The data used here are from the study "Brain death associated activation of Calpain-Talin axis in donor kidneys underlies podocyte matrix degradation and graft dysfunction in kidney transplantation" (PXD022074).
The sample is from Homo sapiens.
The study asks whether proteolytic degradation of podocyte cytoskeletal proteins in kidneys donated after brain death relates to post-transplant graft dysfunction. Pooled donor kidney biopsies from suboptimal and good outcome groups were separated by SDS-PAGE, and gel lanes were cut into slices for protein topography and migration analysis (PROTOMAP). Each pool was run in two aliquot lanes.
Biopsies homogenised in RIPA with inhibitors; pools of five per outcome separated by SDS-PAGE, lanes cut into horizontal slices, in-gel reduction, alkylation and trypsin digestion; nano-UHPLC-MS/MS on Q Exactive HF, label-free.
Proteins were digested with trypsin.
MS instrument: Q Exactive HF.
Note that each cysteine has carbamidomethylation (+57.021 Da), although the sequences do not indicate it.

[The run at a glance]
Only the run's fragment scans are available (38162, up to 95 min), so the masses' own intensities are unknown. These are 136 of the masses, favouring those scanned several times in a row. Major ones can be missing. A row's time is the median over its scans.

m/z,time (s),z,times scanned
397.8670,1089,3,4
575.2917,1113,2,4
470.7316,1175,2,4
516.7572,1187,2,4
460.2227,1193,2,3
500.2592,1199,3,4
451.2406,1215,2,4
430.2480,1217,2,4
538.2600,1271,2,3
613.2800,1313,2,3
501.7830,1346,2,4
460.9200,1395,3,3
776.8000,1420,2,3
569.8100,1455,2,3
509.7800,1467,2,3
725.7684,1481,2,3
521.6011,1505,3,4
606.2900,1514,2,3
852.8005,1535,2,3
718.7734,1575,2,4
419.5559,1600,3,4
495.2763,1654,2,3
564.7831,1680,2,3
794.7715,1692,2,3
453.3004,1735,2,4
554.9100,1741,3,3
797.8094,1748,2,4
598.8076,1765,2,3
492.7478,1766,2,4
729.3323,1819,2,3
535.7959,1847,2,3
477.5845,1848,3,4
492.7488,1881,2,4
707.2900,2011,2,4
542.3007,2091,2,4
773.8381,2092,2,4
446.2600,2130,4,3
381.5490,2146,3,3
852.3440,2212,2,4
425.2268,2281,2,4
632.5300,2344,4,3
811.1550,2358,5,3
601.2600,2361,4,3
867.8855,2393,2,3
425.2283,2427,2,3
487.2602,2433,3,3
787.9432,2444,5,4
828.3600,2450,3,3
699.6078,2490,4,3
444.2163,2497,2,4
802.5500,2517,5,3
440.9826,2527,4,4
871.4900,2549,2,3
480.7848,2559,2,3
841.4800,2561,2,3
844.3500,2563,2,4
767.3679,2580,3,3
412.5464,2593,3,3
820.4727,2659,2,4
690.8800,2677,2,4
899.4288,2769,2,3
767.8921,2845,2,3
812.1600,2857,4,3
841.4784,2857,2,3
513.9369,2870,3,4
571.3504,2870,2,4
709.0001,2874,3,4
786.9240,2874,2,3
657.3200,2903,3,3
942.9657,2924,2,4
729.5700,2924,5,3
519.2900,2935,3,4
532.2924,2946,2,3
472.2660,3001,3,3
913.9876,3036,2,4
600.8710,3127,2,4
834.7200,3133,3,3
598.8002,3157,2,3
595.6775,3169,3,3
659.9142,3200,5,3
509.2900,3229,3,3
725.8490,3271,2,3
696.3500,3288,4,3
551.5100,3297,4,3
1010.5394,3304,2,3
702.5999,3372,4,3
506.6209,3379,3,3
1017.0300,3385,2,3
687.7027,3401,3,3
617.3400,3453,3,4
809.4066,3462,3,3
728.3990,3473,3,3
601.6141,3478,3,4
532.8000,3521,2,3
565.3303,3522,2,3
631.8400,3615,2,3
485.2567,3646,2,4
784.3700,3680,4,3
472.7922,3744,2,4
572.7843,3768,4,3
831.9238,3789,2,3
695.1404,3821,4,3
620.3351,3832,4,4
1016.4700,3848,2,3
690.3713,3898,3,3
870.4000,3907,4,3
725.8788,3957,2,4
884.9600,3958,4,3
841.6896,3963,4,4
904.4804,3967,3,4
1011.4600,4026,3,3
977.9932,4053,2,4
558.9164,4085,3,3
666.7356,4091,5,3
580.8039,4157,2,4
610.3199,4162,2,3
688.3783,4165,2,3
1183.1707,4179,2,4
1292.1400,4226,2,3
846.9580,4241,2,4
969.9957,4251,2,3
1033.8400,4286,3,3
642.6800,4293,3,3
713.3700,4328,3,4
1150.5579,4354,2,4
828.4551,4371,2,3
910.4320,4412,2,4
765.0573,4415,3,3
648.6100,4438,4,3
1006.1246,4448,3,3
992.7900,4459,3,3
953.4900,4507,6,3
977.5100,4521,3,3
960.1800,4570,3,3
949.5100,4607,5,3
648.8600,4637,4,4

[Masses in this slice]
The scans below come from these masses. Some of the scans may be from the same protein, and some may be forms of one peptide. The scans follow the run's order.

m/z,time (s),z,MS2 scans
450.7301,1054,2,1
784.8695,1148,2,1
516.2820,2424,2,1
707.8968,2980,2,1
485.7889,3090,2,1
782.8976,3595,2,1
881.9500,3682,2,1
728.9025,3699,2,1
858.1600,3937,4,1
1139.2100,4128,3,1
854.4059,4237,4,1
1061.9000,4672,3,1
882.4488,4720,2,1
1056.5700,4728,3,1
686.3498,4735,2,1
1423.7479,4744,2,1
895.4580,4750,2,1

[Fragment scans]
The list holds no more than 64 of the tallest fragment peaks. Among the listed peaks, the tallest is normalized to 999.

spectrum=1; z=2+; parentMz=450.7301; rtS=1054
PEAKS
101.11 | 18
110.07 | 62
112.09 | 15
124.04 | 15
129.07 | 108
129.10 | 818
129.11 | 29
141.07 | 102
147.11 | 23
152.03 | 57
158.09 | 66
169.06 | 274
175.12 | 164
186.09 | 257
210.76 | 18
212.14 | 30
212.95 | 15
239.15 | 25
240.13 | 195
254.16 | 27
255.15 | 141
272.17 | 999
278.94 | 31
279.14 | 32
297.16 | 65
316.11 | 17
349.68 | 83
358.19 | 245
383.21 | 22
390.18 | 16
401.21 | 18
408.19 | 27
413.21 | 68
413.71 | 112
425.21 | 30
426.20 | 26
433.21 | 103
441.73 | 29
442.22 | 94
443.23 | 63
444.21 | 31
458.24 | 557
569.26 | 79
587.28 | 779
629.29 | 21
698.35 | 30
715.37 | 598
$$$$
Assignments: {"175.12": "y1", "272.17": "y2", "401.21": "y3", "458.24": "y4", "587.28": "y5", "715.37": "y6", "358.19": "y6++", "186.09": "b2", "443.23": "b4", "629.29": "b6", "254.16": "y2-H2O", "255.15": "y2-NH3", "569.26": "y5-H2O", "698.35": "y6-NH3", "349.68": "y6-NH3++", "413.21": "y7-H2O++", "413.71": "y7-NH3++", "169.06": "b2-NH3", "297.16": "b3-NH3", "425.21": "b4-H2O", "426.20": "b4-NH3", "158.09": "a2", "441.73": "prec-H2O++", "442.22": "prec-NH3++", "444.21": "int KEGE", "101.11": "imm K", "112.09": "imm R-NH3", "129.11": "imm R"}
Proposed peptide: GQKEGEPR, firm

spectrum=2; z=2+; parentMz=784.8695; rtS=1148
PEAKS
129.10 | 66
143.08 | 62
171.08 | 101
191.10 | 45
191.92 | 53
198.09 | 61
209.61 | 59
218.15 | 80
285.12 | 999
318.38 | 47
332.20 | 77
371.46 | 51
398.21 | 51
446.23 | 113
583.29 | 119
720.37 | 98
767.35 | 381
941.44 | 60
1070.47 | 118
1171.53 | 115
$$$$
Assignments: {"218.15": "y2", "332.20": "y3", "446.23": "y4", "583.29": "y5", "941.44": "y8", "1070.47": "y9", "1171.53": "y10", "171.08": "b2", "285.12": "b3", "398.21": "b4", "129.10": "y1-H2O", "143.08": "a2"}
Proposed peptide: [Delta:H(2)C(2)]-SGNLTEDDKHNNAK, good

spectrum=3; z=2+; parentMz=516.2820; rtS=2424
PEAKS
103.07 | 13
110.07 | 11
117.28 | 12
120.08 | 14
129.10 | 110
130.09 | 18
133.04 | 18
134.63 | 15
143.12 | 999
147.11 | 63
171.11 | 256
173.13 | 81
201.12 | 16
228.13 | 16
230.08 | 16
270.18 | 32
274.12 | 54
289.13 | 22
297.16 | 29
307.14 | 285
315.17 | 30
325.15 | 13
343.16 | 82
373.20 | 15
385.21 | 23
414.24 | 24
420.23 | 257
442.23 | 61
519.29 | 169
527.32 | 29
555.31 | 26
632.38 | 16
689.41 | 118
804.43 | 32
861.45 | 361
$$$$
Assignments: {"147.11": "y1", "307.14": "y2", "420.23": "y3", "519.29": "y4", "632.38": "y5", "689.41": "y6", "804.43": "y7", "861.45": "y8", "171.11": "b2", "228.13": "b3", "343.16": "b4", "129.10": "y1-H2O", "130.09": "y1-NH3", "289.13": "y2-H2O", "325.15": "b4-H2O", "143.12": "a2", "315.17": "a4", "230.08": "int GDG", "270.18": "int GIV", "274.12": "int LC", "385.21": "int DGIV", "133.04": "imm C(cam)"}
Proposed peptide: AVGDGIVLCK, firm

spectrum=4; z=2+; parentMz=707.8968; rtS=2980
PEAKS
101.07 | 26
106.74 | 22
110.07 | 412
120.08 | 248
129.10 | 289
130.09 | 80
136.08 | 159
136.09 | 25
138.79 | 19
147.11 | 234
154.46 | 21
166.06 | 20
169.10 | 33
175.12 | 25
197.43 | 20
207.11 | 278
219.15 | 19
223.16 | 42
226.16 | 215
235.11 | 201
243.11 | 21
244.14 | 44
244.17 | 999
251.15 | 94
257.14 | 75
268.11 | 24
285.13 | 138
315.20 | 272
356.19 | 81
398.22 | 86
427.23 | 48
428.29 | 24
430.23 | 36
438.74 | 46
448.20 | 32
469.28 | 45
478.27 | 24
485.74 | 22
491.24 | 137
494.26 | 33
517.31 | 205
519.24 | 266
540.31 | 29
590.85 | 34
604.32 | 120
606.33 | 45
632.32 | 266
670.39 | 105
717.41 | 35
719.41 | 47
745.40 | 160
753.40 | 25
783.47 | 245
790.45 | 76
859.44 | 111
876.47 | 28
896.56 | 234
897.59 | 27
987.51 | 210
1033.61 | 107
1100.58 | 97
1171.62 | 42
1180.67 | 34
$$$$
Assignments: {"147.11": "y1", "244.17": "y2", "315.20": "y3", "428.29": "y4", "670.39": "y6", "783.47": "y7", "896.56": "y8", "1033.61": "y9", "517.31": "y9++", "590.85": "y10++", "235.11": "b2", "519.24": "b4", "632.32": "b5", "745.40": "b6", "859.44": "b7", "430.23": "b7++", "987.51": "b8", "494.26": "b8++", "1100.58": "b9", "1171.62": "b10", "129.10": "y1-H2O", "130.09": "y1-NH3", "226.16": "y2-H2O", "207.11": "a2", "491.24": "a4", "604.32": "a5", "717.41": "a6", "169.10": "int AP", "223.16": "int HL-CO", "243.11": "int NQ", "251.15": "int HL", "257.14": "int FH-CO", "285.13": "int FH", "356.19": "int LNQ", "398.22": "int FHL", "427.23": "int NQIA", "448.20": "int YFH", "469.28": "int LLNQ", "101.07": "imm Q", "110.07": "imm H", "120.08": "imm F", "136.08": "imm Y"}
Proposed peptide: AYFHLLNQIAPK, firm

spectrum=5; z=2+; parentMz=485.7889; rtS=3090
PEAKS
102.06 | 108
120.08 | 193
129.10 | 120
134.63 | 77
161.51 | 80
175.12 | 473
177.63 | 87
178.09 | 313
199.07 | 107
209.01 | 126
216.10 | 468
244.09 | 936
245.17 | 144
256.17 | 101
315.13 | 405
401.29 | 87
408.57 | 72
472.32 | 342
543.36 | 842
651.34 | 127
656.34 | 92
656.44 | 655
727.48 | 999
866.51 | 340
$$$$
Assignments: {"175.12": "y1", "401.29": "y3", "472.32": "y4", "543.36": "y5", "656.44": "y6", "727.48": "y7", "244.09": "b2", "315.13": "b3", "216.10": "a2", "256.17": "int ALA", "102.06": "imm E"}
Proposed peptide: NEALAALLR, firm

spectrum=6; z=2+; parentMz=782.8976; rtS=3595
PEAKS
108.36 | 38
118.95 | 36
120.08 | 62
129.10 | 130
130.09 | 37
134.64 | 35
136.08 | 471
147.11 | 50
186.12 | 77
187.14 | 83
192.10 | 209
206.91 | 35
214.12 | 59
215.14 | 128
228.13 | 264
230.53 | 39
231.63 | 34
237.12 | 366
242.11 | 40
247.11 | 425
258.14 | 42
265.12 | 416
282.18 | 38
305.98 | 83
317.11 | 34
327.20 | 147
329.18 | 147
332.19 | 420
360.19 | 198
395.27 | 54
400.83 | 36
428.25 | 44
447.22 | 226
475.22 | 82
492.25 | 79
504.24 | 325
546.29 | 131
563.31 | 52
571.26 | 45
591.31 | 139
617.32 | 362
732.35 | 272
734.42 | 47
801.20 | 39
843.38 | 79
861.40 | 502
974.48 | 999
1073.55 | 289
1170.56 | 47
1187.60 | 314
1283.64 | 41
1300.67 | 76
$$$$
Assignments: {"147.11": "y1", "332.19": "y3", "447.22": "y4", "504.24": "y5", "617.32": "y6", "732.35": "y7", "861.40": "y8", "974.48": "y9", "1073.55": "y10", "1187.60": "y11", "1300.67": "y12", "265.12": "b2", "492.25": "b4", "591.31": "b5", "129.10": "y1-H2O", "130.09": "y1-NH3", "258.14": "y2-NH3", "843.38": "y8-H2O", "1170.56": "y11-NH3", "1283.64": "y12-NH3", "247.11": "b2-H2O", "360.19": "b3-H2O", "475.22": "b4-NH3", "237.12": "a2", "186.12": "int NV-CO", "187.14": "int TL-CO", "214.12": "int NV", "215.14": "int TL", "228.13": "int LN", "327.20": "int LNV", "329.18": "int TLN", "428.25": "int TLNV", "136.08": "imm Y"}
Proposed peptide: YTLNVLEDLGDGQK, firm

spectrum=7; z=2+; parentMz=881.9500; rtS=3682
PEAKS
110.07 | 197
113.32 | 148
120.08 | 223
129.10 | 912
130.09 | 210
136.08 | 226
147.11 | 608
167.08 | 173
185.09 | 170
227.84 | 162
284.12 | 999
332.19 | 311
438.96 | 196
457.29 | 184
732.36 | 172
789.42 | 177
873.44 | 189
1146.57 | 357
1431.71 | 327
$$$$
Assignments: {"147.11": "y1", "332.19": "y3", "732.36": "y7", "789.42": "b6", "1146.57": "b9", "1431.71": "b12", "129.10": "y1-H2O", "130.09": "y1-NH3", "873.44": "prec-NH3++", "136.08": "imm Y"}
Proposed peptide: [Acetyl]-RYTLNVLEDLGDGQK, speculative

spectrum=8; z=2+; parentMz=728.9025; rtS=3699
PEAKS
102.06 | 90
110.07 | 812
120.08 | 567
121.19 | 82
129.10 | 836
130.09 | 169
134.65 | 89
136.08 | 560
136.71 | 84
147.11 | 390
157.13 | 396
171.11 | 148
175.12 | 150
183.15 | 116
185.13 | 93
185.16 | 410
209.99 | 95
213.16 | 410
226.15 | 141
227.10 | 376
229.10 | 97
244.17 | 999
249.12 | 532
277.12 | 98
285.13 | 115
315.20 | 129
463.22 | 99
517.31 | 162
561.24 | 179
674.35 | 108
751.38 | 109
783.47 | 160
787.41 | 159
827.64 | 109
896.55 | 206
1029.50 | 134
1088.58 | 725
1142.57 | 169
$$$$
Against scan 4, this peptide measures about 42.01 Da heavier. Recurring here: scan 4's y1, y2, y3, y7, y8 and y9++. Shifted by that mass: scan 4's b2 to 277.12, b4 to 561.24, b6 to 787.41, b8 to 1029.50, b9 to 1142.57.
Assignments: {"147.11": "y1", "244.17": "y2", "315.20": "y3", "783.47": "y7", "896.55": "y8", "517.31": "y9++", "277.12": "b2", "561.24": "b4", "787.41": "b6", "1029.50": "b8", "1142.57": "b9", "129.10": "y1-H2O", "130.09": "y1-NH3", "226.15": "y2-H2O", "249.12": "a2", "157.13": "int IA-CO", "185.13": "int IA", "285.13": "int FH", "110.07": "imm H", "120.08": "imm F", "136.08": "imm Y"}
Proposed peptide: [Acetyl]-AYFHLLNQIAPK, fair

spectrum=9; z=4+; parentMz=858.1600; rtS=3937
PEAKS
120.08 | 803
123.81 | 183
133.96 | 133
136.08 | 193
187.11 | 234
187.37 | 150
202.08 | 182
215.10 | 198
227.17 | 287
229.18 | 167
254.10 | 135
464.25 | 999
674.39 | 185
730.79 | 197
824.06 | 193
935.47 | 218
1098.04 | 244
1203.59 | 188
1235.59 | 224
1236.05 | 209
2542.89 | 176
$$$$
Assignments: {"464.25": "y4", "674.39": "y6", "935.47": "y8", "1098.04": "y18++", "1235.59": "y20++", "824.06": "y20+++", "215.10": "b2", "187.11": "a2", "202.08": "int NS", "120.08": "imm F", "136.08": "imm Y"}
Proposed peptide: VDLNSNGFICDYELHELFKEANM[Oxidation]PLPGYK, tentative

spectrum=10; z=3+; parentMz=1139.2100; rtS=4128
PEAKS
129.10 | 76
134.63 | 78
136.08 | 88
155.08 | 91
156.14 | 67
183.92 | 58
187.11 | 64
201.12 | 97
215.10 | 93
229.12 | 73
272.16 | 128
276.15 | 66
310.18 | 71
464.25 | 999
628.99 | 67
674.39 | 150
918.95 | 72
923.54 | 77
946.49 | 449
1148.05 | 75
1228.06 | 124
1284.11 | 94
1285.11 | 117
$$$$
Assignments: {"310.18": "y2", "464.25": "y4", "674.39": "y6", "1228.06": "y20++", "215.10": "b2", "1148.05": "b19++", "129.10": "y1-H2O", "187.11": "a2", "155.08": "int PG", "201.12": "int DL-CO", "229.12": "int DL", "136.08": "imm Y"}
Proposed peptide: VDLNSNGFICDYELHELFKEAN[Deamidated]MPLPGYK at M+1, speculative or VDLNSN[Deamidated]GFICDYELHELFKEANMPLPGYK at M+1, speculative or VDLNSNGFICDYELHELFKEANMPLPGYK at M+2, speculative

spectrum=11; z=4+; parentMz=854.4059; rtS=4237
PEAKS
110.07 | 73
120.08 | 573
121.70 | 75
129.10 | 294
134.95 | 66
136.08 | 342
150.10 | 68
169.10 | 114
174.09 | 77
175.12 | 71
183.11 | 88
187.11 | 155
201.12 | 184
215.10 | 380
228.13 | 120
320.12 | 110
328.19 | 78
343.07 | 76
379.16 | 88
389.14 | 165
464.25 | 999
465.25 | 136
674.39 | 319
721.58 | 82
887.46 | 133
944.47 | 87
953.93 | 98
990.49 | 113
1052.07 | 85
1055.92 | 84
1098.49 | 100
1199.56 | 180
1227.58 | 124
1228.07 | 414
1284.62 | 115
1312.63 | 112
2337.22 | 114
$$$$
Assignments: {"464.25": "y4", "674.39": "y6", "887.46": "y15++", "1227.58": "y20++", "215.10": "b2", "328.19": "b3", "129.10": "y1-H2O", "187.11": "a2", "228.13": "int LN", "320.12": "int N[Deamidated]GF", "110.07": "imm H", "120.08": "imm F", "136.08": "imm Y"}
Proposed peptide: VDLNSN[Deamidated]GFICDYELHELFKEANMPLPGYK, tentative or VDLN[Deamidated]SNGFICDYELHELFKEANMPLPGYK, speculative or VDLNSNGFICDYELHELFKEANMPLPGYK at M+1, speculative

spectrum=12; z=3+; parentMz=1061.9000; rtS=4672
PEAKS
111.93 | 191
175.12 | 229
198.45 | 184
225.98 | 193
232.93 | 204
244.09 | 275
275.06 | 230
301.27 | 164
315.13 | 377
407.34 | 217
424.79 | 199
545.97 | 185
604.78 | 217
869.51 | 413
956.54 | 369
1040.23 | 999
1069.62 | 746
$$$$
Assignments: {"175.12": "y1", "869.51": "y7", "956.54": "y8", "1069.62": "y9", "244.09": "b2", "315.13": "b3"}
Proposed peptide: NEALAALLRDGETLEELM[Oxidation]KLSPEELLLR at M+1, tentative

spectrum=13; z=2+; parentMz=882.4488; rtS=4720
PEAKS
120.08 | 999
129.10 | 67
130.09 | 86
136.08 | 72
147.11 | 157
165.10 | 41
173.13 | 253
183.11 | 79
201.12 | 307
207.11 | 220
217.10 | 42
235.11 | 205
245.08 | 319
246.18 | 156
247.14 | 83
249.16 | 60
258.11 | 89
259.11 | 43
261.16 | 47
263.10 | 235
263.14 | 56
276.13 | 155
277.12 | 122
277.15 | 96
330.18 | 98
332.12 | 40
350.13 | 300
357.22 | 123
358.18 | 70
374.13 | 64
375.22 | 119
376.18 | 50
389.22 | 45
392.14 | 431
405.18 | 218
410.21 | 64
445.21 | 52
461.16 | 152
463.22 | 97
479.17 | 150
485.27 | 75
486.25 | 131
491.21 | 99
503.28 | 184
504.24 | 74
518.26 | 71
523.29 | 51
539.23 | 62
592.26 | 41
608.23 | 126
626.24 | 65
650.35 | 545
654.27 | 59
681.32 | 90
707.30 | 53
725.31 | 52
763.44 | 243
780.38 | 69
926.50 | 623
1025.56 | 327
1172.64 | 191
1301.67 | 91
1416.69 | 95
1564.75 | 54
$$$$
Assignments: {"147.11": "y1", "246.18": "y2", "375.22": "y3", "503.28": "y4", "650.35": "y5", "763.44": "y6", "926.50": "y7", "1025.56": "y8", "1172.64": "y9", "1301.67": "y10", "1416.69": "y11", "201.12": "b2", "463.22": "b4", "592.26": "b5", "129.10": "y1-H2O", "130.09": "y1-NH3", "357.22": "y3-H2O", "485.27": "y4-H2O", "486.25": "y4-NH3", "183.11": "b2-H2O", "330.18": "b3-H2O", "445.21": "b4-H2O", "173.13": "a2", "207.11": "int SF-CO", "217.10": "int SF-H2O", "235.11": "int SF", "245.08": "int DE", "247.14": "int FV", "249.16": "int YI-CO", "258.11": "int QE", "259.11": "int EF-H2O", "261.16": "int IF", "263.10": "int FD", "263.14": "int VY", "276.13": "int FQ", "277.12": "int EF", "277.15": "int YI", "332.12": "int SFD-H2O", "350.13": "int SFD", "358.18": "int EFV-H2O", "374.13": "int FDE-H2O", "376.18": "int EFV", "389.22": "int IFQ", "392.14": "int FDE", "405.18": "int FQE", "410.21": "int FVY", "479.17": "int SFDE", "491.21": "int DEFV", "518.26": "int IFQE", "523.29": "int FVYI", "120.08": "imm F", "136.08": "imm Y"}
Proposed peptide: ISFDEFVYIFQEVK, firm

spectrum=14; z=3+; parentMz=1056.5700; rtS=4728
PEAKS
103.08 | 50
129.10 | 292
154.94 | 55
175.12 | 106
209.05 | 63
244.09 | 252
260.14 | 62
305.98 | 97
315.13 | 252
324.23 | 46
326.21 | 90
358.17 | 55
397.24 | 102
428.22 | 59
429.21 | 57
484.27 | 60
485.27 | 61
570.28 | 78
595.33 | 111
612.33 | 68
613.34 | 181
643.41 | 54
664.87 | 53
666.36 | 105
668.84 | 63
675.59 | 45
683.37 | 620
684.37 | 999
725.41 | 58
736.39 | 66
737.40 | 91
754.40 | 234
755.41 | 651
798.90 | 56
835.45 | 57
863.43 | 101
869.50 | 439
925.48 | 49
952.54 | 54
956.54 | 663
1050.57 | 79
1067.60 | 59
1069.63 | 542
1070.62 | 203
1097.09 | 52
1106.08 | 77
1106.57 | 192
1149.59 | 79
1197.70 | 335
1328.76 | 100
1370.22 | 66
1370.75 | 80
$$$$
Assignments: {"175.12": "y1", "643.41": "y5", "869.50": "y7", "956.54": "y8", "1069.63": "y9", "1197.70": "y10", "1328.76": "y11", "664.87": "y11++", "1050.57": "y18++", "244.09": "b2", "315.13": "b3", "428.22": "b4", "570.28": "b6", "683.37": "b7", "952.54": "b9", "1067.60": "b10", "798.90": "b15++", "863.43": "b16++", "1106.08": "b20++", "1149.59": "b21++", "1106.57": "b11-H2O", "668.84": "b13-H2O++", "1097.09": "b20-H2O++", "260.14": "int MK", "684.37": "b7 isotope"}
Proposed peptide: NEALAALLRDGETLEELMKLSPEELLLR at M+1, firm

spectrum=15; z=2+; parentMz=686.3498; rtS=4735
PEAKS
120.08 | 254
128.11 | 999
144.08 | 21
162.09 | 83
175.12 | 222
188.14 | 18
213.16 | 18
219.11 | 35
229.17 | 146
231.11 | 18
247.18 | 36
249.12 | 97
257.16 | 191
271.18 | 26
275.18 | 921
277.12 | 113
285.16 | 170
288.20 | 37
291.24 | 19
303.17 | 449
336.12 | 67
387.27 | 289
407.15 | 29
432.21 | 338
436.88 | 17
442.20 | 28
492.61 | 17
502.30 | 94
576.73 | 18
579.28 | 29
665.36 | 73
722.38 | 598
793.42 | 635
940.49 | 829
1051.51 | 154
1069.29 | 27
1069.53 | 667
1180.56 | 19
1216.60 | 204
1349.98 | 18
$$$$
Assignments: {"175.12": "y1", "288.20": "y2", "387.27": "y3", "502.30": "y4", "665.36": "y5", "722.38": "y6", "793.42": "y7", "940.49": "y8", "1069.53": "y9", "1216.60": "y10", "303.17": "b2", "432.21": "b3", "579.28": "b4", "271.18": "y2-NH3", "1051.51": "y9-H2O", "285.16": "b2-H2O", "128.11": "a1", "275.18": "a2", "213.16": "int VL", "219.11": "int FA", "249.12": "int FE-CO", "277.12": "int FE", "336.12": "int GYD", "407.15": "int AGYD", "120.08": "imm F"}
Proposed peptide: [Acetyl]-LFEFAGYDVLR, fair

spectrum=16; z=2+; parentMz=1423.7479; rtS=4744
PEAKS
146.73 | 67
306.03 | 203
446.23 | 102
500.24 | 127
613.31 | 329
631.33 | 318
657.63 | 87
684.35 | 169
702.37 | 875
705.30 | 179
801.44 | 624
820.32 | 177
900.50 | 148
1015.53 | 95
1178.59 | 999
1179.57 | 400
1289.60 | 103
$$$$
Assignments: {"1178.59": "y10", "631.33": "b6", "702.37": "b7", "801.44": "b8", "900.50": "b9", "1015.53": "b10", "1289.60": "y11-NH3", "500.24": "b5-H2O", "613.31": "b6-H2O", "684.35": "b7-H2O", "705.30": "int PGCINY"}
Proposed peptide: [Acetyl]-TISSSLAVVDLIDAIQPGCINYDLVK, tentative

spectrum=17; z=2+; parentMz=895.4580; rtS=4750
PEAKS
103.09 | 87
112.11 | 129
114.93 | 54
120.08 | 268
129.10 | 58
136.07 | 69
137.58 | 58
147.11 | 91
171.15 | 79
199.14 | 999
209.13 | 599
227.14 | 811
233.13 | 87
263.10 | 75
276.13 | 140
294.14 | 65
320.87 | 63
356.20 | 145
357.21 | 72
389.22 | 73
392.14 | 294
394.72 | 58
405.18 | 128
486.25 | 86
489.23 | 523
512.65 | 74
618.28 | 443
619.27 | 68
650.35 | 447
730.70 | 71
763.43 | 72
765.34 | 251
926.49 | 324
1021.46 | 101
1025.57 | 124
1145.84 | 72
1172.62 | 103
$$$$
Against scan 13, the neutral mass is about 26.02 Da heavier. Recurring here: scan 13's y1, y5, y6, y7, y8 and y9. Shifted by that mass: scan 13's b2 to 227.14, b4 to 489.23, b5 to 618.28.
Assignments: {"147.11": "y1", "650.35": "y5", "763.43": "y6", "926.49": "y7", "1025.57": "y8", "1172.62": "y9", "227.14": "b2", "489.23": "b4", "618.28": "b5", "765.34": "b6", "129.10": "y1-H2O", "357.21": "y3-H2O", "486.25": "y4-NH3", "209.13": "b2-H2O", "356.20": "b3-H2O", "112.11": "a1", "199.14": "a2", "263.10": "int FD", "276.13": "int FQ", "389.22": "int IFQ", "392.14": "int FDE", "405.18": "int FQE", "120.08": "imm F", "136.07": "imm Y"}
Proposed peptide: [Delta:H(2)C(2)]-ISFDEFVYIFQEVK, good

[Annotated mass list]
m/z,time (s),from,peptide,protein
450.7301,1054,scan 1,GQKEGEPR,PLS3
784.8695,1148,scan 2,[Delta:H(2)C(2)]-SGNLTEDDKHNNAK,PLS3
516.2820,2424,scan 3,AVGDGIVLCK,PLS3 (or a close relative)
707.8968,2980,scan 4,AYFHLLNQIAPK,PLS3 (or a close relative)
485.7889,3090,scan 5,NEALAALLR,PLS3
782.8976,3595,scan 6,YTLNVLEDLGDGQK,PLS3
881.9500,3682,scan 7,[Acetyl]-RYTLNVLEDLGDGQK (only a guess),"PLS3, if the peptide is right"
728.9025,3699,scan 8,[Acetyl]-AYFHLLNQIAPK (uncertain),"PLS3 (or a close relative), if the peptide is right"
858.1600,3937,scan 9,VDLNSNGFICDYELHELFKEANM[Oxidation]PLPGYK (uncertain),"PLS3, if the peptide is right"
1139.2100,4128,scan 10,VDLNSNGFICDYELHELFKEAN[Deamidated]MPLPGYK at M+1 (only a guess),"PLS3, if the peptide is right"
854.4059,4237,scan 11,VDLNSN[Deamidated]GFICDYELHELFKEANMPLPGYK (only a guess),"PLS3, if the peptide is right"
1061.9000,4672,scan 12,NEALAALLRDGETLEELM[Oxidation]KLSPEELLLR at M+1 (uncertain),"PLS3, if the peptide is right"
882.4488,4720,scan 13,ISFDEFVYIFQEVK,PLS3
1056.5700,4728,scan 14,NEALAALLRDGETLEELMKLSPEELLLR at M+1,PLS3
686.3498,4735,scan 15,[Acetyl]-LFEFAGYDVLR (uncertain),"RARS1, if the peptide is right"
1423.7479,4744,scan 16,[Acetyl]-TISSSLAVVDLIDAIQPGCINYDLVK (only a guess),"PLS3, if the peptide is right"
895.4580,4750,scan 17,[Delta:H(2)C(2)]-ISFDEFVYIFQEVK,PLS3

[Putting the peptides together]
- Scans 1, 2, 3, 4, 5, 6, 13, 14 and 17: 8 peptides of Plastin-3 (PLS3, P13797). These scans cover residues 72-85, 159-168, 248-275, 301-320, 505-518 and 574-587 of its 630 residues. 2 of the peptides could also come from a close relative. Scans 7, 8, 9, 10, 11, 12 and 16 may belong here too.